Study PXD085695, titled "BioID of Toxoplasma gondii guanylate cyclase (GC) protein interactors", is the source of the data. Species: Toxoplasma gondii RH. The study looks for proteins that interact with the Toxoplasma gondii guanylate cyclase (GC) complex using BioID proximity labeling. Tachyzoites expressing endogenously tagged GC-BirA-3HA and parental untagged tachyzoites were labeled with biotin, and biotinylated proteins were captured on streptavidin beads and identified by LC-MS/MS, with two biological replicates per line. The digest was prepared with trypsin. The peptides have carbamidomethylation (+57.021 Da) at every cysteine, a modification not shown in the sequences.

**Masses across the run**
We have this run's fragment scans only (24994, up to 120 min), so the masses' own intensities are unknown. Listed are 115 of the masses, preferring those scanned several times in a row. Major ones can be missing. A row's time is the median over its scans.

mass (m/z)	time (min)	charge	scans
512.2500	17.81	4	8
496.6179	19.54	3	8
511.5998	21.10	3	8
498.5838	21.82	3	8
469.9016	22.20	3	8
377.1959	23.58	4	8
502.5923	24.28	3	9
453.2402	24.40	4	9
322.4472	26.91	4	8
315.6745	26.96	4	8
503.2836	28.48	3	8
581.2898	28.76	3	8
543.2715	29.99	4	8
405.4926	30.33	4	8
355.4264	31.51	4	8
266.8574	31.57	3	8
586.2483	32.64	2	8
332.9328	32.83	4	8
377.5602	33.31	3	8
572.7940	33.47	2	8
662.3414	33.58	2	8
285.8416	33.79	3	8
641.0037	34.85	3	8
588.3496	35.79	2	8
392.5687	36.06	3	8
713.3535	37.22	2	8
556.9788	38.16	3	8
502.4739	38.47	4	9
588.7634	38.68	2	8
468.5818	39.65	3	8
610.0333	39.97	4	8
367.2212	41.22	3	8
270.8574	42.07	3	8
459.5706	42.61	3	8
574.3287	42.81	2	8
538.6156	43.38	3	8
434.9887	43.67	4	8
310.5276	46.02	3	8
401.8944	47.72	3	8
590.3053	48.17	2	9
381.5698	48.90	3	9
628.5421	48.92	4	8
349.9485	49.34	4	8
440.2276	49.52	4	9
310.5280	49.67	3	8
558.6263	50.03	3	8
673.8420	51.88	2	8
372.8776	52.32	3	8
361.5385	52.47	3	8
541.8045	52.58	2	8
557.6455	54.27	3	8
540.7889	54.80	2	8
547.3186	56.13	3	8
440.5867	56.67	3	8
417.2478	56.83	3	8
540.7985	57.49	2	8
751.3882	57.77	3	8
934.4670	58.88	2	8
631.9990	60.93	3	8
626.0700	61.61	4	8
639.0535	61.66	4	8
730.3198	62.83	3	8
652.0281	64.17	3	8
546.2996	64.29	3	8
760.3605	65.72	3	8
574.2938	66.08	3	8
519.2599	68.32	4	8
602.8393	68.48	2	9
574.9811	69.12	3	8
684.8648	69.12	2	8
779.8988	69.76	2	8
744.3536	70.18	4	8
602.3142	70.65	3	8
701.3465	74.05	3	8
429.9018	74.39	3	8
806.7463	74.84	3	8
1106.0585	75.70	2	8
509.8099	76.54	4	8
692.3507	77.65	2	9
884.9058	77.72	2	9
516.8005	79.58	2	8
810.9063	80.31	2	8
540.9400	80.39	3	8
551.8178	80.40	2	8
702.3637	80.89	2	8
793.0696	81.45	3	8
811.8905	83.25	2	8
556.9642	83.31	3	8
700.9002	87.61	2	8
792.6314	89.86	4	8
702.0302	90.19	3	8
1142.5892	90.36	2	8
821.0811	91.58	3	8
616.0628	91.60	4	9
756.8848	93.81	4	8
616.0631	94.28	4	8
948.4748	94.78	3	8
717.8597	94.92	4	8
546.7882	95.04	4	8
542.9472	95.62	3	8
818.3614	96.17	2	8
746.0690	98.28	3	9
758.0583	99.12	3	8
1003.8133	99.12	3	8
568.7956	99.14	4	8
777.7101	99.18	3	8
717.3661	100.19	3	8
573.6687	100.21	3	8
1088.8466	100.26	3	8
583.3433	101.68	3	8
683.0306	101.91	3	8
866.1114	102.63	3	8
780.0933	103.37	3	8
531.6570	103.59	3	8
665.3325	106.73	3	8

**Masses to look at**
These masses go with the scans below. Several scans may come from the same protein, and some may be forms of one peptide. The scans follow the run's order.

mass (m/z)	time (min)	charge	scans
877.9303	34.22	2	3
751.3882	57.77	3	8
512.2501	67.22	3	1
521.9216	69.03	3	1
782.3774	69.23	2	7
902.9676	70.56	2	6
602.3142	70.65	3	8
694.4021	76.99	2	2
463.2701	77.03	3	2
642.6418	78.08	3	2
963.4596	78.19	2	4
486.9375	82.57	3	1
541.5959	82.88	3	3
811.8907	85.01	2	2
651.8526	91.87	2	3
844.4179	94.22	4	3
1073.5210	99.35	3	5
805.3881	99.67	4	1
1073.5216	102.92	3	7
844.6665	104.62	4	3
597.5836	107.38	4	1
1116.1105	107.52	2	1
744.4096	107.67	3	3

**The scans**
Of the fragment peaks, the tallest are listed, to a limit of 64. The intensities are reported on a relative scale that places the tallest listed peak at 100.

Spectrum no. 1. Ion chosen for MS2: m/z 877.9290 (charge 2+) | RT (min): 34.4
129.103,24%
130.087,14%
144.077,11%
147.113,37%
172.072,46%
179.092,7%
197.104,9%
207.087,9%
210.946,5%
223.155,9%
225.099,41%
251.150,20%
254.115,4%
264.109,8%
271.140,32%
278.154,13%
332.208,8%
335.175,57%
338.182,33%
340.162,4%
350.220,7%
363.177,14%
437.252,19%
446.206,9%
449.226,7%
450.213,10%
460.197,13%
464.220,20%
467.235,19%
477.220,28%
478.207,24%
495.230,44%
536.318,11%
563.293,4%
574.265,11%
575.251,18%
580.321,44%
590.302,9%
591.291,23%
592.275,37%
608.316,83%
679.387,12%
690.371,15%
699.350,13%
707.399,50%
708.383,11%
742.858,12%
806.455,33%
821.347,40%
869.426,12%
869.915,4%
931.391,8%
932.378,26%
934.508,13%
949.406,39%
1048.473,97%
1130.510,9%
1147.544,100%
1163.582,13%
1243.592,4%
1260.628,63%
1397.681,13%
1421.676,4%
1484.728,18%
Annotation: 129.103: y1-18 | 130.087: y1-17 | 144.077: a2 | 147.113: y1 | 172.072: b2 | 197.104: internal SH-28 | 207.087: internal SH-18 | 223.155: internal HL-28 | 225.099: internal SH | 251.150: internal HL | 254.115: b3-17 | 271.140: b3 | 278.154: y2 | 335.175: y3 | 338.182: internal SHL | 340.162: b4-18 | 350.220: internal HLV | 437.252: internal VSHL | 446.206: y4-18 | 464.220: y4 | 467.235: a5 | 477.220: b5-18 | 478.207: b5-17 | 495.230: b5 | 575.251: y5-17 | 580.321: a6 | 590.302: b6-18 | 591.291: b6-17 | 592.275: y5 | 608.316: b6 | 699.350: y12^2+ | 742.858: y13^2+ | 806.455: b8 | 821.347: y7 | 869.426: precursor-17^2+ | 931.391: y8-18 | 932.378: y8-17 | 934.508: b9 | 949.406: y8 | 1048.473: y9 | 1130.510: y10-17 | 1147.544: y10 | 1163.582: b11 | 1243.592: y11-17 | 1260.628: y11 | 1397.681: y12 | 1484.728: y13
Possible sequences:
1. NGVSHLVVQNDQEGMK, probability 0.99
From: Acetyl-CoA carboxylase ACC1 (TGRH88_000360, A0A7J6KFZ0)

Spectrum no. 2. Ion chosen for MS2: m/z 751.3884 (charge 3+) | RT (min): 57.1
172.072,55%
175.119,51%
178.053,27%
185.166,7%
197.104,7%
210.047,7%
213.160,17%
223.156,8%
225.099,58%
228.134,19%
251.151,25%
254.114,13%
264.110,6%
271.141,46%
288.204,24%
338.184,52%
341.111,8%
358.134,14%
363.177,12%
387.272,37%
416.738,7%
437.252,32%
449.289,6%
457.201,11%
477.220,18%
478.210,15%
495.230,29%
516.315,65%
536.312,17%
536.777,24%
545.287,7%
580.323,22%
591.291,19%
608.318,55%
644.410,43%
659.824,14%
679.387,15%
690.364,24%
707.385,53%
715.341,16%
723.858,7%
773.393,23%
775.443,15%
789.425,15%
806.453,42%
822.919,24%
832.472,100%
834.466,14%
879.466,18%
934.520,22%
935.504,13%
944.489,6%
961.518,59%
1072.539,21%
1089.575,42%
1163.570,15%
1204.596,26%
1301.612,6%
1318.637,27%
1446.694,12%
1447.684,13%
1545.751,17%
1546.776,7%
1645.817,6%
Relative to scan 1, this peptide measures about 497.30 Da heavier. The peaks in common include scan 1's b2, b3, b5, b6, b8, b9 and b11. Shifted by that mass: that scan's y1 to 644.410 (y5 here), y2 to 775.443 (y6 here), y3 to 832.472 (y7 here), y4 to 961.518 (y8 here), y5 to 1089.575 (y9 here).
Annotation: 172.072: b2 | 175.119: y1 | 185.166: internal LV-28 | 197.104: internal SH-28 | 213.160: internal LV | 223.156: internal HL-28 | 225.099: internal SH | 228.134: internal VQ | 251.151: internal HL | 254.114: b3-17 | 271.141: b3 | 288.204: y2 | 338.184: internal SHL | 358.134: internal QND | 387.272: y3 | 416.738: y7^2+ | 437.252: internal VSHL | 449.289: internal HLVV | 457.201: internal VQND | 477.220: b5-18 | 478.210: b5-17 | 495.230: b5 | 516.315: y4 | 536.777: y9-17^2+ | 545.287: y9^2+ | 580.323: a6 | 591.291: b6-17 | 608.318: b6 | 644.410: y5 | 659.824: y11^2+ | 679.387: a7 | 690.364: b7-17 | 707.385: b7 | 715.341: y12-17^2+ | 723.858: y12^2+ | 773.393: y13^2+ | 775.443: y6 | 789.425: b8-17 | 806.453: b8 | 822.919: y14^2+ | 832.472: y7 | 879.466: y15^2+ | 934.520: b9 | 944.489: y8-17 | 961.518: y8 | 1072.539: y9-17 | 1089.575: y9 | 1163.570: b11 | 1204.596: y10 | 1301.612: y11-17 | 1318.637: y11 | 1446.694: y12 | 1545.751: y13
Possible sequences:
1. NGVSHLVVQNDQEGMKEVLR, probability 0.99
From: Acetyl-CoA carboxylase ACC1 (TGRH88_000360, A0A7J6KFZ0)

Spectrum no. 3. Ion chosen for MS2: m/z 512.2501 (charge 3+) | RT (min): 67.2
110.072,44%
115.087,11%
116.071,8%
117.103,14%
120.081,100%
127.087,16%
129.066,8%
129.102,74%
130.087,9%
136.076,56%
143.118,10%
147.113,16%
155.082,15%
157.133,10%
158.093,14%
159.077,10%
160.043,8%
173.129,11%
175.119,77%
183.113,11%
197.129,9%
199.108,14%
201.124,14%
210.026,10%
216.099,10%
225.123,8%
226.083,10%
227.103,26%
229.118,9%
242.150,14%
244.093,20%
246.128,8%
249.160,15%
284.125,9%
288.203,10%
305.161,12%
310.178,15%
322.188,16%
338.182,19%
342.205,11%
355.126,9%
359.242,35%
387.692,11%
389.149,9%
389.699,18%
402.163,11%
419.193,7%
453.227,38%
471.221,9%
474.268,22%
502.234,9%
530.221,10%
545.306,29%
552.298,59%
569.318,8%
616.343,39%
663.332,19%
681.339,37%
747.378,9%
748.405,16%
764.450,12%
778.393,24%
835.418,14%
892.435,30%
Annotation: 120.081: F immonium | 158.093: y1-17 | 159.077: b2 | 175.119: y1 | 284.125: internal GPE | 305.161: y2-17 | 322.188: y2 | 389.699: y6^2+ | 402.163: b4 | 453.227: y3 | 530.221: b5 | 552.298: y4 | 663.332: y5-18 | 681.339: y5 | 778.393: y6 | 835.418: y7 | 892.435: y8
Possible sequences:
1. ASQDQLGGPEVMFR, probability 0.99
From: Acetyl-CoA carboxylase ACC1 (TGRH88_000360, A0A7J6KFZ0)

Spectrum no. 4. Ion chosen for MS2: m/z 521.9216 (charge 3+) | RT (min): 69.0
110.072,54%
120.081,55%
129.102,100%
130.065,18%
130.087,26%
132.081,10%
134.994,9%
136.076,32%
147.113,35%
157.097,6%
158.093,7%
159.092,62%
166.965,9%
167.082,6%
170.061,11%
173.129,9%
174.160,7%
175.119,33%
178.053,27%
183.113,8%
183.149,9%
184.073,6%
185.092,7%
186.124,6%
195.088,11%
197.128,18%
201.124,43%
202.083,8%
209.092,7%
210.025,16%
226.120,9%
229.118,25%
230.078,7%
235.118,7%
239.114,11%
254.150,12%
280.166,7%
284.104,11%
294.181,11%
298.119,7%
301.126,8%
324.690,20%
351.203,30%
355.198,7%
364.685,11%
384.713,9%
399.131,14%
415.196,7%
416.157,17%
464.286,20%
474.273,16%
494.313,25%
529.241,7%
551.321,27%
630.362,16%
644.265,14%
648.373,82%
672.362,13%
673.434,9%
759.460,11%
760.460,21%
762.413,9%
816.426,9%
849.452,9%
Annotation: 120.081: F immonium | 129.102: y1-18 | 130.087: y1-17 | 147.113: y1 | 157.097: internal PS-28 | 159.092: W immonium | 167.082: internal PS-18 | 184.073: internal SN-18 | 185.092: internal PS | 201.124: a2 | 202.083: internal SN | 229.118: b2 | 230.078: internal ND | 294.181: y2 | 324.690: y6^2+ | 351.203: y3 | 355.198: internal PSLG | 415.196: b3 | 416.157: internal WND | 464.286: y4 | 529.241: b4 | 551.321: y5 | 630.362: y6-18 | 644.265: b5 | 648.373: y6 | 762.413: y7 | 849.452: y8
Possible sequences:
1. VEWNDASNPSLGFK, probability 0.99
From: Acetyl-CoA carboxylase ACC1 (TGRH88_000360, A0A7J6KFZ0)

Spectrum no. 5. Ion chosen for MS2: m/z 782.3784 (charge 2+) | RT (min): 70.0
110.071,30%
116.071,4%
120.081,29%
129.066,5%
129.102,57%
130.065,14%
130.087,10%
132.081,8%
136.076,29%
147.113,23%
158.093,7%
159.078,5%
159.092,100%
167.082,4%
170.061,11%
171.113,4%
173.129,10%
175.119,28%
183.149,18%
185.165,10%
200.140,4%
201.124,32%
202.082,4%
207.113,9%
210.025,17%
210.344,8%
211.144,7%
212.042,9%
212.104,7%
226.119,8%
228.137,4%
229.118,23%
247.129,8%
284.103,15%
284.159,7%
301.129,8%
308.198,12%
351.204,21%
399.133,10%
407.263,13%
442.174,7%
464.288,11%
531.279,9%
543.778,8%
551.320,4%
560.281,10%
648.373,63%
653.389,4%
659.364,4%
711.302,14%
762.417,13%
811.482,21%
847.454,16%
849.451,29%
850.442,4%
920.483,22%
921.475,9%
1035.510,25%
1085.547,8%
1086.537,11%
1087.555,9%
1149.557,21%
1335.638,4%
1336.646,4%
The same neutral mass as scan 4, in a different charge state. Shared peaks include that scan's b2, y1, y3, y4, y5, y6, y7 and y8.
Annotation: 120.081: F immonium | 129.102: y1-18 | 130.087: y1-17 | 147.113: y1 | 159.078: internal AS | 159.092: W immonium | 171.113: internal LG | 201.124: a2 | 202.082: internal SN | 212.104: internal NP | 229.118: b2 | 301.129: internal WN | 351.204: y3 | 464.288: y4 | 551.320: y5 | 648.373: y6 | 762.417: y7 | 849.451: y8 | 920.483: y9 | 1035.510: y10 | 1149.557: y11 | 1335.638: y12 | 1336.646: y12 isotope
Possible sequences:
1. VEWNDASNPSLGFK, probability 0.99
From: Acetyl-CoA carboxylase ACC1 (TGRH88_000360, A0A7J6KFZ0)

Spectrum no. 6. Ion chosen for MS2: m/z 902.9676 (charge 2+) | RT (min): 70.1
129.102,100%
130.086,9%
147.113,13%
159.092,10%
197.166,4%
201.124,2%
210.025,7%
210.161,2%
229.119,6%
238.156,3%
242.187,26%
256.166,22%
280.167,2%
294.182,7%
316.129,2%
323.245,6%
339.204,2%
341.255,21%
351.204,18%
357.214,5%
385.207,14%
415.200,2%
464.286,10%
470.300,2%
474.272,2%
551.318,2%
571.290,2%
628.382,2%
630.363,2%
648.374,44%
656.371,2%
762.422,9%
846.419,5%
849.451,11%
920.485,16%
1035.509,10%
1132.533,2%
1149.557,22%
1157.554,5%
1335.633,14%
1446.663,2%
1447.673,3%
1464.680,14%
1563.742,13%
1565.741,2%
Compared with scan 4, the neutral mass is about 241.18 Da heavier. The peaks in common include scan 4's y1, y2, y3, y4, y5, y6, y7 and y8. Shifted by that mass: scan 4's b2 to 470.300 (b4 here), b3 to 656.371 (b5 here).
Annotation: 129.102: y1-18 | 130.086: y1-17 | 147.113: y1 | 159.092: W immonium | 201.124: internal SL | 229.119: internal VE | 242.187: b2 | 294.182: y2 | 316.129: internal EW | 323.245: b3-18 | 339.204: internal KVE-18 | 341.255: b3 | 351.204: y3 | 357.214: internal KVE | 415.200: internal VEW | 464.286: y4 | 470.300: b4 | 551.318: y5 | 628.382: a5 | 630.363: y6-18 | 648.374: y6 | 656.371: b5 | 762.422: y7 | 846.419: y15^2+ | 849.451: y8 | 920.485: y9 | 1035.509: y10 | 1132.533: y11-17 | 1149.557: y11 | 1157.554: b10 | 1335.633: y12 | 1446.663: y13-18 | 1447.673: y13-18 isotope | 1464.680: y13 | 1563.742: y14
Possible sequences:
1. IKVEWNDASNPSLGFK, probability 0.99
From: Acetyl-CoA carboxylase ACC1 (TGRH88_000360, A0A7J6KFZ0)

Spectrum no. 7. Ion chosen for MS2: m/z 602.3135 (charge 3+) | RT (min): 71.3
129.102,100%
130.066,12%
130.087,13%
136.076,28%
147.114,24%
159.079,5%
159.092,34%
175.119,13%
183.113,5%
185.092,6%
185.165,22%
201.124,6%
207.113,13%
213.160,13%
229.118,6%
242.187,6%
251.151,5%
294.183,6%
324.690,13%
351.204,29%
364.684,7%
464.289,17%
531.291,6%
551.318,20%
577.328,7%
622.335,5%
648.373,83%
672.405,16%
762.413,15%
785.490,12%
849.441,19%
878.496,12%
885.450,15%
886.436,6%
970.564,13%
Same neutral mass as scan 6, at another charge. Shared peaks include that scan's y1, y2, y3, y4, y5, y6, y7 and y8.
Annotation: 129.102: y1-18 | 130.087: y1-17 | 147.114: y1 | 159.079: internal AS | 159.092: W immonium | 183.113: internal SL-18 | 185.092: internal PS | 201.124: internal SL | 229.118: internal VE | 242.187: b2 | 294.183: y2 | 324.690: y6^2+ | 351.204: y3 | 464.289: y4 | 551.318: y5 | 648.373: y6 | 762.413: y7 | 849.441: y8 | 885.450: b7
Possible sequences:
1. IKVEWNDASNPSLGFK, probability 0.99
From: Acetyl-CoA carboxylase ACC1 (TGRH88_000360, A0A7J6KFZ0)

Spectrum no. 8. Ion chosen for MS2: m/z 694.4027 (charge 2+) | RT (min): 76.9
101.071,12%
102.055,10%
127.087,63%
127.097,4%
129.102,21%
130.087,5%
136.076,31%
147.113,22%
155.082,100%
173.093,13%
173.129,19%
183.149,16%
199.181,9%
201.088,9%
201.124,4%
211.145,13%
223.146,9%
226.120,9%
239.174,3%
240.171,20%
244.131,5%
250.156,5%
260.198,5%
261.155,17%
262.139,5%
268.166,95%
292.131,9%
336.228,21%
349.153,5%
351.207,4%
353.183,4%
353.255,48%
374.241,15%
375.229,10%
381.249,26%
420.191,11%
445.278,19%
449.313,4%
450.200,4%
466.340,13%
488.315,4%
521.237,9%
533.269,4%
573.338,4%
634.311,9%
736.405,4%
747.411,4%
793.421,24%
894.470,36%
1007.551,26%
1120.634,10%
Annotation: 101.071: Q immonium | 127.087: a2 | 129.102: y1-18 | 130.087: y1-17 | 136.076: Y immonium | 147.113: y1 | 155.082: b2 | 183.149: internal PL-28 | 211.145: internal PL | 240.171: a3 | 244.131: y2-17 | 250.156: b3-18 | 261.155: y2 | 268.166: b3 | 292.131: internal YQ | 349.153: internal GYQ | 353.255: a4 | 374.241: y3 | 381.249: b4 | 420.191: internal GYQA | 445.278: y4 | 450.200: internal TGYQ | 573.338: y5 | 736.405: y6 | 793.421: y7 | 894.470: y8 | 1007.551: y9 | 1120.634: y10
Possible sequences:
1. GPLLLTGYQALNK, probability 0.99
From: Acetyl-CoA carboxylase ACC1 (TGRH88_000360, A0A7J6KFZ0)

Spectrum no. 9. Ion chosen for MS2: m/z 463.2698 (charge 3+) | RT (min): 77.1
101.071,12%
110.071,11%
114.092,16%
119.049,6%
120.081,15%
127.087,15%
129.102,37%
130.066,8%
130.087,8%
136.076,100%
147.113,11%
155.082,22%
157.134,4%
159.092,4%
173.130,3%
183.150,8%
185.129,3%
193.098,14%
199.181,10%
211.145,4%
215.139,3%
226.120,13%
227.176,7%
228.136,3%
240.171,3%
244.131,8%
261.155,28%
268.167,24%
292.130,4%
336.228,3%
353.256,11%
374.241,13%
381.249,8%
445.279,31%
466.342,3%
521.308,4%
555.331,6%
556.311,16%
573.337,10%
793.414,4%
Same neutral mass as scan 8, in a different charge state and at about the same time. Shared peaks include scan 8's b2, b3, b4, y1, y2, y3, y4 and y5.
Annotation: 101.071: Q immonium | 127.087: a2 | 129.102: y1-18 | 130.087: y1-17 | 136.076: Y immonium | 147.113: y1 | 155.082: b2 | 157.134: internal AL-28 | 183.150: internal PL-28 | 185.129: internal AL | 199.181: internal LL-28 | 211.145: internal PL | 215.139: internal LT | 227.176: internal LL | 228.136: internal LN | 240.171: a3 | 244.131: y2-17 | 261.155: y2 | 268.167: b3 | 292.130: internal YQ | 353.256: a4 | 374.241: y3 | 381.249: b4 | 445.279: y4 | 556.311: y5-17 | 573.337: y5
Possible sequences:
1. GPLLLTGYQALNK, probability 0.99
From: Acetyl-CoA carboxylase ACC1 (TGRH88_000360, A0A7J6KFZ0)

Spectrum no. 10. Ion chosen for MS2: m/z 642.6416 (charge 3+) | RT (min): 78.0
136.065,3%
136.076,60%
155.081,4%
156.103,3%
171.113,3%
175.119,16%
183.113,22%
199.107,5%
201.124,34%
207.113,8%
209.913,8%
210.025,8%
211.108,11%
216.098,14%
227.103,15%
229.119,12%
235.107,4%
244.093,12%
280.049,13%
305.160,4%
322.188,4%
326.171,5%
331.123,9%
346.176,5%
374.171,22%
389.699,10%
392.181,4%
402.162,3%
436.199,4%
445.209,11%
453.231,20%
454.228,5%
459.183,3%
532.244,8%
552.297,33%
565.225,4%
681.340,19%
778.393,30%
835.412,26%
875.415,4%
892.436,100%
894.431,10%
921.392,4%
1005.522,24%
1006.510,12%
Against scan 3, the neutral mass is about 391.17 Da heavier. Recurring here: that scan's y2, y3, y4, y5, y6, y6^2+, y7 and y8. Moved by the same mass: that scan's b5 to 921.392 (b8 here).
Annotation: 136.076: Y immonium | 155.081: internal GP | 171.113: internal LG | 175.119: y1 | 199.107: internal PE-28 | 201.124: a2 | 207.113: internal YA-28 | 211.108: b2-18 | 216.098: internal SQ | 227.103: internal PE | 229.119: b2 | 235.107: internal YA | 244.093: internal QD | 305.160: y2-17 | 322.188: y2 | 326.171: internal PEV | 331.123: internal SQD | 374.171: b3-18 | 389.699: y6^2+ | 392.181: b3 | 402.162: internal ASQD | 436.199: y3-17 | 445.209: b4-18 | 453.231: y3 | 459.183: internal SQDQ | 532.244: b5-18 | 552.297: y4 | 681.340: y5 | 778.393: y6 | 835.412: y7 | 875.415: y8-17 | 892.436: y8 | 921.392: b8 | 1005.522: y9
Possible sequences:
1. EVYASQDQLGGPEVMFR, probability 0.99
From: Acetyl-CoA carboxylase ACC1 (TGRH88_000360, A0A7J6KFZ0)

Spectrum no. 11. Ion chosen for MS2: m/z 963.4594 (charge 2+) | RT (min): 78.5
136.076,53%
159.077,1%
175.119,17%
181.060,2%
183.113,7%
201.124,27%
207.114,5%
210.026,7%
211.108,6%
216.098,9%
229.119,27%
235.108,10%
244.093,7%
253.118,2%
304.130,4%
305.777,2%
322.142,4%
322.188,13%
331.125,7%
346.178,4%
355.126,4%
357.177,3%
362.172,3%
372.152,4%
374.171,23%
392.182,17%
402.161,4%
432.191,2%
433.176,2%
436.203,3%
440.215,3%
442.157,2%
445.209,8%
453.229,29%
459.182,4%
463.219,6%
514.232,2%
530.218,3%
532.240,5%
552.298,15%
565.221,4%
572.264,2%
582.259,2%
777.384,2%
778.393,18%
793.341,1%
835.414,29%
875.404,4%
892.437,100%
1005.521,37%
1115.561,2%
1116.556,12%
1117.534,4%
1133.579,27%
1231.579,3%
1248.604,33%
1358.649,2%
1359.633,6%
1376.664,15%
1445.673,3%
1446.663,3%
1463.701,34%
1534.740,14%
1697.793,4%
Same neutral mass as scan 10, in a different charge state. Recurring here: that scan's y1, y2, y3, y4, y6, y7, y8 and y9.
Annotation: 136.076: Y immonium | 159.077: internal AS | 175.119: y1 | 201.124: a2 | 207.114: internal YA-28 | 211.108: b2-18 | 216.098: internal SQ | 229.119: b2 | 235.108: internal YA | 244.093: internal QD | 304.130: internal YAS-18 | 322.142: internal YAS | 322.188: y2 | 331.125: internal SQD | 357.177: internal DQL | 372.152: internal QDQ | 374.171: b3-18 | 392.182: b3 | 402.161: internal ASQD | 436.203: y3-17 | 445.209: b4-18 | 453.229: y3 | 459.182: internal SQDQ | 463.219: b4 | 532.240: b5-18 | 552.298: y4 | 778.393: y6 | 793.341: b7 | 835.414: y7 | 875.404: y8-17 | 892.437: y8 | 1005.521: y9 | 1115.561: y10-18 | 1116.556: y10-17 | 1133.579: y10 | 1231.579: y11-17 | 1248.604: y11 | 1358.649: y12-18 | 1359.633: y12-17 | 1376.664: y12 | 1445.673: y13-18 | 1446.663: y13-17 | 1463.701: y13 | 1534.740: y14 | 1697.793: y15
Possible sequences:
1. EVYASQDQLGGPEVMFR, probability 0.99
From: Acetyl-CoA carboxylase ACC1 (TGRH88_000360, A0A7J6KFZ0)

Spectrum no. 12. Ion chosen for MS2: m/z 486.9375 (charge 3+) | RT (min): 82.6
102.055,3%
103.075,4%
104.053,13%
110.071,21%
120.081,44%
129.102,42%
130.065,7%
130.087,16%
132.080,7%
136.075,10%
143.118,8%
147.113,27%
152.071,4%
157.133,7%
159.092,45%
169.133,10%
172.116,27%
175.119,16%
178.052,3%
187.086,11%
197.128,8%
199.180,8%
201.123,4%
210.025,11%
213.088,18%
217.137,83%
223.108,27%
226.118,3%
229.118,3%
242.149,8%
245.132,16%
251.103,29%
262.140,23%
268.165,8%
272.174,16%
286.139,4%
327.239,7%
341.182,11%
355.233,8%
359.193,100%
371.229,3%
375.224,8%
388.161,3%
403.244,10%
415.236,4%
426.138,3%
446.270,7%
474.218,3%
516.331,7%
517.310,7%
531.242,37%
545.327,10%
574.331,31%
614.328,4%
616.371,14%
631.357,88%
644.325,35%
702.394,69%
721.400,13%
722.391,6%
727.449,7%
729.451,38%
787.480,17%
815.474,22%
Annotation: 120.081: F immonium | 129.102: y1-18 | 130.087: y1-17 | 147.113: y1 | 201.123: internal LD-28 | 213.088: internal DP | 229.118: internal LD | 262.140: y2 | 286.139: internal IGD | 341.182: y3-18 | 355.233: internal AIIG | 359.193: y3 | 403.244: b3 | 474.218: y4 | 516.331: b4 | 531.242: y5 | 614.328: b5-17 | 631.357: b5 | 644.325: y6 | 702.394: b6 | 787.480: a7 | 815.474: b7
Possible sequences:
1. RFVLDAIIGDPDK, probability 0.99
From: Acetyl-CoA carboxylase ACC1 (TGRH88_000360, A0A7J6KFZ0)

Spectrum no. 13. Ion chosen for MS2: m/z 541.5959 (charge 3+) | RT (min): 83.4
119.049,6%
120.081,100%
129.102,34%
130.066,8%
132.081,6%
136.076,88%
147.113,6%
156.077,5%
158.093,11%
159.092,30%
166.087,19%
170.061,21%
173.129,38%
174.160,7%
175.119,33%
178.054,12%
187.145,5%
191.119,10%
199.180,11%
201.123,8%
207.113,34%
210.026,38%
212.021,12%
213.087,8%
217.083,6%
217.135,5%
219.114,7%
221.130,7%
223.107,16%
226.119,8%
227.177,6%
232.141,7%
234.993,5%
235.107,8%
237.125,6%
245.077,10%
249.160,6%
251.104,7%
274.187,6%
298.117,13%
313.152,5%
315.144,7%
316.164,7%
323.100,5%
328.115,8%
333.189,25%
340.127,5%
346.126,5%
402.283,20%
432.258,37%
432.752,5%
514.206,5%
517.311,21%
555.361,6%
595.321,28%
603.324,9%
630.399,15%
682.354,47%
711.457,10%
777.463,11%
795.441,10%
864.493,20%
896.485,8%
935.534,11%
Annotation: 120.081: F immonium | 136.076: Y immonium | 158.093: y1-17 | 173.129: internal LS-28 | 175.119: y1 | 201.123: internal LS | 207.113: a2 | 217.083: internal DE-28 | 223.107: internal SY-28 | 232.141: y2 | 235.107: b2 | 245.077: internal DE | 251.104: internal SY | 316.164: y3-17 | 328.115: internal DET-18 | 333.189: y3 | 346.126: internal DET | 432.258: y4 | 595.321: y5 | 682.354: y6 | 795.441: y7 | 896.485: y8
Possible sequences:
1. AYDETFTLSYVTGR, probability 0.99
From: Acetyl-CoA carboxylase ACC1 (TGRH88_000360, A0A7J6KFZ0)

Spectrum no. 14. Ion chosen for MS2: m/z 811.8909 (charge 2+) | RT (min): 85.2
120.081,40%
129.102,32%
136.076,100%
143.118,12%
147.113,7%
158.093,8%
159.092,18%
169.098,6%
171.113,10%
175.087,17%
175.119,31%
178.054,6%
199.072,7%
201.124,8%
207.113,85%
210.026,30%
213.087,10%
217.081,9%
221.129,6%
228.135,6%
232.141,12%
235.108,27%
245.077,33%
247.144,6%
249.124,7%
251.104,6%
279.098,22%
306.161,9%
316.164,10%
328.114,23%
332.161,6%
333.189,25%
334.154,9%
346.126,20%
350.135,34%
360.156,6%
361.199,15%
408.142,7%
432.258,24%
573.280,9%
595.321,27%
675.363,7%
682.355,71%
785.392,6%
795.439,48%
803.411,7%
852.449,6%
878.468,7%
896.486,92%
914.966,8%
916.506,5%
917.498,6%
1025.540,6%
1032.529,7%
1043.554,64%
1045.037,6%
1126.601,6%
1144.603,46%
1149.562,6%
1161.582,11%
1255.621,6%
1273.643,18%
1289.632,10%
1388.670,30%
Same neutral mass as scan 13, at another charge, but 2 min later. Shared peaks include scan 13's y1, y2, y3, y4, y5, y6, y7 and y8.
Annotation: 120.081: F immonium | 136.076: Y immonium | 158.093: y1-17 | 175.119: y1 | 201.124: internal LS | 207.113: a2 | 217.081: internal DE-28 | 221.129: internal TF-28 | 232.141: y2 | 235.108: b2 | 245.077: internal DE | 249.124: internal TF | 251.104: internal SY | 279.098: internal YD | 316.164: y3-17 | 328.114: internal DET-18 | 333.189: y3 | 346.126: internal DET | 350.135: b3 | 408.142: internal YDE | 432.258: y4 | 595.321: y5 | 682.355: y6 | 795.439: y7 | 878.468: y8-18 | 896.486: y8 | 1025.540: y9-18 | 1043.554: y9 | 1126.601: y10-18 | 1144.603: y10 | 1273.643: y11 | 1388.670: y12
Possible sequences:
1. AYDETFTLSYVTGR, probability 0.99
From: Acetyl-CoA carboxylase ACC1 (TGRH88_000360, A0A7J6KFZ0)

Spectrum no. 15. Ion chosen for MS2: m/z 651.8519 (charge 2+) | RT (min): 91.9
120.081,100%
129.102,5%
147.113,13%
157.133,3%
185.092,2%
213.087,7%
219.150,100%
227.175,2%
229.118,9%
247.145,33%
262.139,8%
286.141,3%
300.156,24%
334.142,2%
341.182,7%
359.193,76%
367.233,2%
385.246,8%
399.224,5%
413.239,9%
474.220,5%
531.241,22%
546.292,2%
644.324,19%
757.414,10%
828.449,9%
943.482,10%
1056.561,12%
Relative to scan 12, this peptide measures about 156.10 Da lighter. Recurring here: scan 12's y1, y2, y3, y4, y5 and y6. Shifted by that mass: that scan's b3 to 247.145 (b2 here), b6 to 546.292 (b5 here).
Annotation: 120.081: F immonium | 129.102: y1-18 | 147.113: y1 | 185.092: internal DP-28 | 213.087: internal DP | 219.150: a2 | 227.175: internal II | 229.118: internal LD | 247.145: b2 | 262.139: y2 | 286.141: internal IGD | 300.156: internal LDA | 341.182: y3-18 | 359.193: y3 | 399.224: internal VLDA | 413.239: internal LDAI | 474.220: y4 | 531.241: y5 | 546.292: b5 | 644.324: y6 | 757.414: y7 | 828.449: y8 | 943.482: y9 | 1056.561: y10
Possible sequences:
1. FVLDAIIGDPDK, probability 0.99
From: Acetyl-CoA carboxylase ACC1 (TGRH88_000360, A0A7J6KFZ0)

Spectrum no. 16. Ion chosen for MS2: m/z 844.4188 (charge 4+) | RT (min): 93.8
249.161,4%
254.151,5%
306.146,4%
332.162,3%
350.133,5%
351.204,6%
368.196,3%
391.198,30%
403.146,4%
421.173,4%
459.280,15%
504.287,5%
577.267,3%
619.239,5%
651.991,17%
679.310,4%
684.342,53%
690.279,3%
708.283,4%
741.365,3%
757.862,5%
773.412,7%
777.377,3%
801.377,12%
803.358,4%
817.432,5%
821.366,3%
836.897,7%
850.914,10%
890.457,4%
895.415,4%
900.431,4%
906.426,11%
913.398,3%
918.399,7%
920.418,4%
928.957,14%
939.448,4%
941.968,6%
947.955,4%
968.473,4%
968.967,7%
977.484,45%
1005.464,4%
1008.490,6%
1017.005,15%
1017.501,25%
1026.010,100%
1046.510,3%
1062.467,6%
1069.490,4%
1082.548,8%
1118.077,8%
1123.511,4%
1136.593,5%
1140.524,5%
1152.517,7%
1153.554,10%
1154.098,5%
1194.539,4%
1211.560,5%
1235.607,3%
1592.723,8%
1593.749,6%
Annotation: 254.151: internal PGV | 306.146: internal YAA | 350.133: internal DYA | 351.204: internal PPGV | 391.198: b3 | 403.146: internal SAED | 421.173: internal DYAA | 459.280: y3 | 504.287: b4 | 651.991: y18^3+ | 684.342: y19^3+ | 757.862: y13^2+ | 801.377: y14^2+ | 850.914: y15^2+ | 906.426: b8 | 928.957: y17^2+ | 968.473: y18-18^2+ | 968.967: y18-17^2+ | 977.484: y18^2+ | 1017.005: y19-18^2+ | 1017.501: y19-17^2+ | 1026.010: y19^2+ | 1069.490: b9 | 1082.548: y20^2+ | 1118.077: y21^2+ | 1123.511: b10-17 | 1140.524: b10 | 1194.539: b11-17 | 1211.560: b11
Possible sequences:
1. NLYLSAEDYAALPPGVVSGHFEEAVNGDQRR, probability 0.90
From: Acetyl-CoA carboxylase ACC1 (TGRH88_000360, A0A7J6KFZ0)

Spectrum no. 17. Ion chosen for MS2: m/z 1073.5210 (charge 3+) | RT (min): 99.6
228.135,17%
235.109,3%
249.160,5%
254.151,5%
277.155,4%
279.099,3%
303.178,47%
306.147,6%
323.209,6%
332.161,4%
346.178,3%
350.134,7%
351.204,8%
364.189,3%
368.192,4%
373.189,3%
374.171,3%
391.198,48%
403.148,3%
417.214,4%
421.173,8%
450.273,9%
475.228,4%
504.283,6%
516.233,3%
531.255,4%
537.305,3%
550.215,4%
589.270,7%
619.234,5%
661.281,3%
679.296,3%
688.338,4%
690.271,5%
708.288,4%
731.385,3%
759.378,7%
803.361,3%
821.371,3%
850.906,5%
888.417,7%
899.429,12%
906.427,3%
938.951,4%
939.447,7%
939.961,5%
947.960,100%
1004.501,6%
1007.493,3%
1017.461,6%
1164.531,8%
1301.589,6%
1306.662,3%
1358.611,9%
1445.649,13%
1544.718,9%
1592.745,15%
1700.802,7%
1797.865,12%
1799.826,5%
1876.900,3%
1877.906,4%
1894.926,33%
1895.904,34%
Against scan 16, this peptide measures about 156.10 Da lighter. The peaks in common include scan 16's b3, b4 and b8. Moved by the same mass, divided by the ion's charge: scan 16's y3 to 303.178 (y2 here), y17^2+ to 850.906 (y16^2+ here), y18^2+ to 899.429 (y17^2+ here), y19^2+ to 947.960 (y18^2+ here), y20^2+ to 1004.501 (y19^2+ here).
Annotation: 228.135: b2 | 235.109: internal YA | 249.160: internal LY-28 | 254.151: internal PGV | 277.155: internal LY | 279.099: internal DY | 303.178: y2 | 306.147: internal YAA | 346.178: internal YLS-18 | 350.134: internal DYA | 351.204: internal PPGV | 364.189: internal YLS | 373.189: b3-18 | 374.171: b3-17 | 391.198: b3 | 403.148: internal SAED | 421.173: internal DYAA | 450.273: internal PPGVV | 475.228: y4 | 504.283: b4 | 537.305: internal PPGVVS | 589.270: y5 | 688.338: y6 | 759.378: y7 | 850.906: y16^2+ | 888.417: y8 | 899.429: y17^2+ | 906.427: b8 | 938.951: y18-18^2+ | 939.447: y18-17^2+ | 947.960: y18^2+ | 1004.501: y19^2+ | 1017.461: y9 | 1164.531: y10 | 1301.589: y11 | 1358.611: y12 | 1445.649: y13 | 1544.718: y14 | 1700.802: y16 | 1797.865: y17 | 1876.900: y18-18 | 1877.906: y18-18 isotope | 1894.926: y18
Possible sequences:
1. NLYLSAEDYAALPPGVVSGHFEEAVNGDQR, probability 0.99
From: Acetyl-CoA carboxylase ACC1 (TGRH88_000360, A0A7J6KFZ0)

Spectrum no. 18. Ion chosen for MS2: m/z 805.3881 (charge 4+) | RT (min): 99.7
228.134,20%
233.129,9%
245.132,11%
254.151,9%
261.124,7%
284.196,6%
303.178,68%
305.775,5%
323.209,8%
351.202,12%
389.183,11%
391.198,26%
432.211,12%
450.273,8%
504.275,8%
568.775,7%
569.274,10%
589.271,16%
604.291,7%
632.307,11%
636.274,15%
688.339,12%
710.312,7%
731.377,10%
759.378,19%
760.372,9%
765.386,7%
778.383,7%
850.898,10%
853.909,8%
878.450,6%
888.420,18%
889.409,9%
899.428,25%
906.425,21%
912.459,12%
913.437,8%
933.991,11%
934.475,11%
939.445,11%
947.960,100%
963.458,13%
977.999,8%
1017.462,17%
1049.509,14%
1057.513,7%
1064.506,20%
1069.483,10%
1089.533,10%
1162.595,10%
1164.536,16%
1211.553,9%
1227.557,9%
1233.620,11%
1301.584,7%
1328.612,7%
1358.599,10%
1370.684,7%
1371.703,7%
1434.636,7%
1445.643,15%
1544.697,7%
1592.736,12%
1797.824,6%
Same neutral mass as scan 17, at another charge and at about the same time. Shared peaks include that scan's y10, y11, y12, y13, y14, y16^2+, y17^2+ and y18^2+.
Annotation: 228.134: b2 | 254.151: internal PGV | 303.178: y2 | 351.202: internal PPGV | 391.198: b3 | 450.273: internal PPGVV | 504.275: b4 | 589.271: y5 | 632.307: y18^3+ | 688.339: y6 | 759.378: y7 | 850.898: y16^2+ | 888.420: y8 | 889.409: b8-17 | 899.428: y17^2+ | 906.425: b8 | 939.445: y18-17^2+ | 947.960: y18^2+ | 1017.462: y9 | 1069.483: b9 | 1164.536: y10 | 1211.553: b11 | 1301.584: y11 | 1358.599: y12 | 1445.643: y13 | 1544.697: y14 | 1797.824: y17
Possible sequences:
1. NLYLSAEDYAALPPGVVSGHFEEAVNGDQR, probability 0.99
From: Acetyl-CoA carboxylase ACC1 (TGRH88_000360, A0A7J6KFZ0)

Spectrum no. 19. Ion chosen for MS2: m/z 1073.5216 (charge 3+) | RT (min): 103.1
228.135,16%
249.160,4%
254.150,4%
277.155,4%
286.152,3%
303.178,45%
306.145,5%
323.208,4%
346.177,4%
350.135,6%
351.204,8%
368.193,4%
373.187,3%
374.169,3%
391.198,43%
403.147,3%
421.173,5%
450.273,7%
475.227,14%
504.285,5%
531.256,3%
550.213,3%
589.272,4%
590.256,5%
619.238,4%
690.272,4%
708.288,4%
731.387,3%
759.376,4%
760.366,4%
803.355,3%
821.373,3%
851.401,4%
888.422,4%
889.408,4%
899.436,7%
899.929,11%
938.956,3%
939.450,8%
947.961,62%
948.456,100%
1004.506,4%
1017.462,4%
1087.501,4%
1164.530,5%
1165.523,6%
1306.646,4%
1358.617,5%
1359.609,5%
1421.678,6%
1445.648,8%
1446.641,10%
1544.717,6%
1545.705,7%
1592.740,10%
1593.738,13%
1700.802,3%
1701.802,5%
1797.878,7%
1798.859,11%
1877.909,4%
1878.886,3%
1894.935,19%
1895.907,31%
The same precursor as scan 17, but 4 min later. Shared peaks include that scan's y13, y14, y16, y17, y17^2+, y18, y18^2+ and y19^2+.
Annotation: 228.135: b2 | 249.160: internal LY-28 | 254.150: internal PGV | 277.155: internal LY | 286.152: y2-17 | 303.178: y2 | 306.145: internal YAA | 350.135: internal DYA | 351.204: internal PPGV | 373.187: b3-18 | 374.169: b3-17 | 391.198: b3 | 403.147: internal SAED | 421.173: internal DYAA | 450.273: internal PPGVV | 475.227: y4 | 504.285: b4 | 589.272: y5 | 759.376: y7 | 888.422: y8 | 889.408: b8-17 | 899.436: y17^2+ | 938.956: y18-18^2+ | 939.450: y18-17^2+ | 947.961: y18^2+ | 948.456: y18^2+ isotope | 1004.506: y19^2+ | 1017.462: y9 | 1164.530: y10 | 1306.646: b12-18 | 1358.617: y12 | 1359.609: y12 isotope | 1421.678: b13 | 1445.648: y13 | 1446.641: y13 isotope | 1544.717: y14 | 1700.802: y16 | 1701.802: y16 isotope | 1797.878: y17 | 1877.909: y18-17 | 1894.935: y18
Possible sequences:
1. NLYLSAEDYAALPPGVVSGHFEEAVNGDQR, probability 0.99
From: Acetyl-CoA carboxylase ACC1 (TGRH88_000360, A0A7J6KFZ0)

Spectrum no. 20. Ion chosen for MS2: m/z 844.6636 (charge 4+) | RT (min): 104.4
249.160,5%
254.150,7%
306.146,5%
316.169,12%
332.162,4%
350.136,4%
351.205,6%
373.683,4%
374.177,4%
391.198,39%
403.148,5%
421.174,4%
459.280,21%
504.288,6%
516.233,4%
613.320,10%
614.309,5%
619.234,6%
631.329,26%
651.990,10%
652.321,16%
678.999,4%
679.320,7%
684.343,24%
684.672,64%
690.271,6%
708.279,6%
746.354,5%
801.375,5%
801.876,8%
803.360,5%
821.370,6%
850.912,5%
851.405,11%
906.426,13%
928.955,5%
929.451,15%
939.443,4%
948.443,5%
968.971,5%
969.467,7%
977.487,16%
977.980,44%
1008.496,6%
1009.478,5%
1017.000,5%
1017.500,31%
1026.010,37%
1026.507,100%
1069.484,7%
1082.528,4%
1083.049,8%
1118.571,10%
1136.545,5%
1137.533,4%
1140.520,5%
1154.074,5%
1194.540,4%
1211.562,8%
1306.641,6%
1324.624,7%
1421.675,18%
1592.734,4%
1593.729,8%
Against scan 16, this peptide measures about 0.98 Da heavier. Recurring here: scan 16's b3, b4, b8, b9, b10, b11 and y3. Moved by the same mass, divided by the ion's charge: that scan's y14^2+ to 801.876, y15^2+ to 851.405, y17^2+ to 929.451, y18^2+ to 977.980, y18^3+ to 652.321.
Annotation: 254.150: internal PGV | 306.146: internal YAA | 316.169: y5^2+ | 350.136: internal DYA | 351.205: internal PPGV | 373.683: y6^2+ | 374.177: b3-17 | 391.198: b3 | 403.148: internal SAED | 421.174: internal DYAA | 459.280: y3 | 504.288: b4 | 613.320: y5-18 | 614.309: y5-17 | 631.329: y5 | 652.321: y18^3+ | 684.672: y19^3+ | 746.354: y6 | 801.876: y14^2+ | 851.405: y15^2+ | 906.426: b8 | 929.451: y17^2+ | 968.971: y18-18^2+ | 969.467: y18-17^2+ | 977.980: y18^2+ | 1017.500: y19-18^2+ | 1026.507: y19^2+ | 1069.484: b9 | 1083.049: y20^2+ | 1118.571: y21^2+ | 1140.520: b10 | 1154.074: y22^2+ | 1194.540: b11-17 | 1211.562: b11 | 1306.641: b12-18 | 1592.734: b30-17^2+
Possible sequences:
1. NLYLSAEDYAALPPGVVSGHFEEAVN(+0.98)GDQRR, probability 0.90
From: Acetyl-CoA carboxylase ACC1 (TGRH88_000360, A0A7J6KFZ0)

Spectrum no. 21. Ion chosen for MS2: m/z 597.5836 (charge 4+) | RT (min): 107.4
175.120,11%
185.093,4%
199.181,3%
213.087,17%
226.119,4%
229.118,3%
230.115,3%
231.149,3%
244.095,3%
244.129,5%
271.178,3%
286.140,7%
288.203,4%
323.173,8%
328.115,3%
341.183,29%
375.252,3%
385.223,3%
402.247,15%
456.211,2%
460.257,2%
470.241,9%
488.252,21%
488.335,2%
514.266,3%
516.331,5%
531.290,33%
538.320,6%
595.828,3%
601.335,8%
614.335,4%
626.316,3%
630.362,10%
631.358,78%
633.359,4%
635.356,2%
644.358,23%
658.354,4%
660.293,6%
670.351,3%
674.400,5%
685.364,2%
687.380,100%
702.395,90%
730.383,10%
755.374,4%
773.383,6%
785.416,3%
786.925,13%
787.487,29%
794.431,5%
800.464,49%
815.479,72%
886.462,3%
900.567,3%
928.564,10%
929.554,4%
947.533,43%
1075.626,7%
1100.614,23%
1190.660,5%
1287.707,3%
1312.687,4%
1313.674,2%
Compared with scan 12, the neutral mass is about 928.51 Da heavier. Recurring here: that scan's b4, b5, b6 and b7. Shifted by that mass: that scan's y1 to 1075.626 (y9 here), y2 to 1190.660 (y10 here), y3 to 1287.707 (y11 here).
Annotation: 175.120: y1 | 185.093: internal DP-28 | 213.087: internal DP | 229.118: internal LD | 244.095: internal EN | 244.129: internal DK | 271.178: y2-17 | 286.140: internal IGD | 288.203: y2 | 328.115: internal DPD | 341.183: internal PDK | 375.252: a3 | 385.223: y3-17 | 402.247: y3 | 456.211: internal DPDK | 488.252: internal PDKF | 488.335: a4 | 514.266: y4-17 | 516.331: b4 | 531.290: y4 | 538.320: y9^2+ | 595.828: y10^2+ | 601.335: internal PDKFI | 614.335: b5-17 | 630.362: y5 | 631.358: b5 | 635.356: y11-18^2+ | 644.358: y11^2+ | 658.354: internal PDKFIG | 670.351: y6-17 | 674.400: a6 | 685.364: b6-17 | 687.380: y6 | 702.395: b6 | 730.383: y13^2+ | 786.925: y14^2+ | 787.487: a7 | 794.431: b14^2+ | 800.464: y7 | 815.479: b7 | 900.567: a8 | 928.564: b8 | 947.533: y8 | 1075.626: y9 | 1100.614: b10 | 1190.660: y10 | 1287.707: y11 | 1312.687: b12
Possible sequences:
1. RFVLDAIIGDPDKFIGVENLR, probability 0.99
From: Acetyl-CoA carboxylase ACC1 (TGRH88_000360, A0A7J6KFZ0)

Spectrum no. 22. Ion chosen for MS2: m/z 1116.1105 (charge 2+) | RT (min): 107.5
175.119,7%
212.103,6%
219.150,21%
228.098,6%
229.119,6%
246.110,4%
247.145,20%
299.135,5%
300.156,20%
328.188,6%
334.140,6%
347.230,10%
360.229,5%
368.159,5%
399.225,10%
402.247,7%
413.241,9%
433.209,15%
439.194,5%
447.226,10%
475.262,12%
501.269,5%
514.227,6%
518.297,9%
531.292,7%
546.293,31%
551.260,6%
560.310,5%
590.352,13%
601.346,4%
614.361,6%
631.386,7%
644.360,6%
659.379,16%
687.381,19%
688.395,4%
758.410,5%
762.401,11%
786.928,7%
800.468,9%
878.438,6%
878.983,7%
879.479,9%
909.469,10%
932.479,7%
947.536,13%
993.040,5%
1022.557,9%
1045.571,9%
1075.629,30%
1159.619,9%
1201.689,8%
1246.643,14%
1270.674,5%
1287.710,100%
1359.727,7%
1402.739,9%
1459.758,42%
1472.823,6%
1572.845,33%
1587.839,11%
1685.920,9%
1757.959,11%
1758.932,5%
Against scan 21, this peptide measures about 156.10 Da lighter. Shared peaks include scan 21's y4, y6, y7, y8, y9, y11, y11^2+ and y14^2+. Moved by the same mass: scan 21's b4 to 360.229 (b3 here), b5 to 475.262 (b4 here), b6 to 546.293 (b5 here), b7 to 659.379 (b6 here).
Annotation: 175.119: y1 | 219.150: a2 | 229.119: internal LD | 247.145: b2 | 300.156: internal LDA | 328.188: internal VLD | 360.229: b3 | 399.225: internal VLDA | 402.247: y3 | 413.241: internal LDAI | 475.262: b4 | 518.297: a5 | 531.292: y4 | 546.293: b5 | 631.386: a6 | 644.360: y11^2+ | 659.379: b6 | 687.381: y6 | 786.928: y14^2+ | 800.468: y7 | 878.983: y16^2+ | 879.479: y16^2+ isotope | 947.536: y8 | 993.040: y18^2+ | 1075.629: y9 | 1270.674: y11-17 | 1287.710: y11 | 1402.739: y12 | 1459.758: y13 | 1572.845: y14 | 1685.920: y15
Possible sequences:
1. FVLDAIIGDPDKFIGVENLR, probability 0.99
From: Acetyl-CoA carboxylase ACC1 (TGRH88_000360, A0A7J6KFZ0)
Likely co-fragmented peptide: SGTASAGIDLLSHLFGDGSVSLK (2+), giving 246.110: b3 | 347.230: y3 | 590.352: y6 | 762.401: y8 | 909.469: y9 | 1022.557: y10 | 1159.619: y11 | 1246.643: y12 | 1359.727: y13 | 1472.823: y14 | 1587.839: y15 | 1757.959: y17

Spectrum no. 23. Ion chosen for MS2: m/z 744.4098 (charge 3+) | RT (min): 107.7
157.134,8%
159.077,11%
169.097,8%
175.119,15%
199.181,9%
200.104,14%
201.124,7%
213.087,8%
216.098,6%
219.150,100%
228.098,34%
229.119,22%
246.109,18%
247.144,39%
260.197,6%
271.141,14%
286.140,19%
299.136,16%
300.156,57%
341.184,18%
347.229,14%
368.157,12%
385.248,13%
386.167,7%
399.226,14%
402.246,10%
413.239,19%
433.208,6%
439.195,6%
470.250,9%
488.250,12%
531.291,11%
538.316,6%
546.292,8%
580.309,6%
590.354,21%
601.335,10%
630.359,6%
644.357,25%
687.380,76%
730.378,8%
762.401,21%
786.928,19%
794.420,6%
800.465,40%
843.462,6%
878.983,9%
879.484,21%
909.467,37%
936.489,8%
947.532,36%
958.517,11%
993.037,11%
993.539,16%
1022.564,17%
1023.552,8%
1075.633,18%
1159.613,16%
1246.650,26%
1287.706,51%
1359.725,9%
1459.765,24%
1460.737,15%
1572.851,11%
Same neutral mass as scan 22, at another charge and at about the same time. Shared peaks include scan 22's y9, y11, y11^2+, y13, y14, y14^2+, y16^2+ and y18^2+.
Annotation: 175.119: y1 | 201.124: internal LD-28 | 213.087: internal DP | 219.150: a2 | 229.119: internal LD | 247.144: b2 | 286.140: internal IGD | 300.156: internal LDA | 341.184: internal PDK | 399.226: internal VLDA | 402.246: y3 | 413.239: internal LDAI | 488.250: internal PDKF | 531.291: y4 | 538.316: y9^2+ | 546.292: b5 | 601.335: internal PDKFI | 630.359: y5 | 644.357: y11^2+ | 687.380: y6 | 730.378: y13^2+ | 786.928: y14^2+ | 800.465: y7 | 843.462: y15^2+ | 878.983: y16^2+ | 936.489: y17^2+ | 947.532: y8 | 993.037: y18^2+ | 993.539: y18^2+ isotope | 1023.552: b10-18 | 1075.633: y9 | 1287.706: y11 | 1459.765: y13 | 1572.851: y14
Possible sequences:
1. FVLDAIIGDPDKFIGVENLR, probability 0.99
From: Acetyl-CoA carboxylase ACC1 (TGRH88_000360, A0A7J6KFZ0)
Likely co-fragmented peptide: SGTASAGIDLLSHLFGDGSVSLK (3+), giving 246.109: b3 | 260.197: y2 | 347.229: y3 | 590.354: y6 | 762.401: y8 | 909.467: y9 | 1159.613: y11 | 1246.650: y12 | 1359.725: y13

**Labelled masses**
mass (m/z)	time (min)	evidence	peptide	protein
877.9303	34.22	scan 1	NGVSHLVVQNDQEGMK	Acetyl-CoA carboxylase ACC1 (A0A7J6KFZ0)
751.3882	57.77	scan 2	NGVSHLVVQNDQEGMKEVLR	Acetyl-CoA carboxylase ACC1 (A0A7J6KFZ0)
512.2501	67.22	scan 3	ASQDQLGGPEVMFR	Acetyl-CoA carboxylase ACC1 (A0A7J6KFZ0)
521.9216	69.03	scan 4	VEWNDASNPSLGFK	Acetyl-CoA carboxylase ACC1 (A0A7J6KFZ0)
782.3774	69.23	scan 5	VEWNDASNPSLGFK	Acetyl-CoA carboxylase ACC1 (A0A7J6KFZ0)
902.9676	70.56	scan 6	IKVEWNDASNPSLGFK	Acetyl-CoA carboxylase ACC1 (A0A7J6KFZ0)
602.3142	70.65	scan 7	IKVEWNDASNPSLGFK	Acetyl-CoA carboxylase ACC1 (A0A7J6KFZ0)
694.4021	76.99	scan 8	GPLLLTGYQALNK	Acetyl-CoA carboxylase ACC1 (A0A7J6KFZ0)
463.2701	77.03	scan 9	GPLLLTGYQALNK	Acetyl-CoA carboxylase ACC1 (A0A7J6KFZ0)
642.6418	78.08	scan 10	EVYASQDQLGGPEVMFR	Acetyl-CoA carboxylase ACC1 (A0A7J6KFZ0)
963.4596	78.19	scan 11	EVYASQDQLGGPEVMFR	Acetyl-CoA carboxylase ACC1 (A0A7J6KFZ0)
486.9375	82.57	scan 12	RFVLDAIIGDPDK	Acetyl-CoA carboxylase ACC1 (A0A7J6KFZ0)
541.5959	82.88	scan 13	AYDETFTLSYVTGR	Acetyl-CoA carboxylase ACC1 (A0A7J6KFZ0)
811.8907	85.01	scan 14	AYDETFTLSYVTGR	Acetyl-CoA carboxylase ACC1 (A0A7J6KFZ0)
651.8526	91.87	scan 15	FVLDAIIGDPDK	Acetyl-CoA carboxylase ACC1 (A0A7J6KFZ0)
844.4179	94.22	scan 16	NLYLSAEDYAALPPGVVSGHFEEAVNGDQRR	Acetyl-CoA carboxylase ACC1 (A0A7J6KFZ0)
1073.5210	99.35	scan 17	NLYLSAEDYAALPPGVVSGHFEEAVNGDQR	Acetyl-CoA carboxylase ACC1 (A0A7J6KFZ0)
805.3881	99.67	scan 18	NLYLSAEDYAALPPGVVSGHFEEAVNGDQR	Acetyl-CoA carboxylase ACC1 (A0A7J6KFZ0)
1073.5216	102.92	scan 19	NLYLSAEDYAALPPGVVSGHFEEAVNGDQR	Acetyl-CoA carboxylase ACC1 (A0A7J6KFZ0)
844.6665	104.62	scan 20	NLYLSAEDYAALPPGVVSGHFEEAVN(+0.98)GDQRR	Acetyl-CoA carboxylase ACC1 (A0A7J6KFZ0)
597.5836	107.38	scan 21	RFVLDAIIGDPDKFIGVENLR	Acetyl-CoA carboxylase ACC1 (A0A7J6KFZ0)
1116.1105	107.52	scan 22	FVLDAIIGDPDKFIGVENLR	Acetyl-CoA carboxylase ACC1 (A0A7J6KFZ0)
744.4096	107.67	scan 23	FVLDAIIGDPDKFIGVENLR	Acetyl-CoA carboxylase ACC1 (A0A7J6KFZ0)

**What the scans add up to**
- Scans 1, 2, 3, 4, 5, 6, 7, 8, 9, 10, 11, 12, 13, 14, 15, 16, 17, 18, 19, 20, 21, 22 and 23: 14 peptides of Acetyl-CoA carboxylase ACC1 (TGRH88_000360, A0A7J6KFZ0). These scans cover residues 2014-2080, 2092-2105, 2126-2138 and 2143-2179 of its 2600 residues.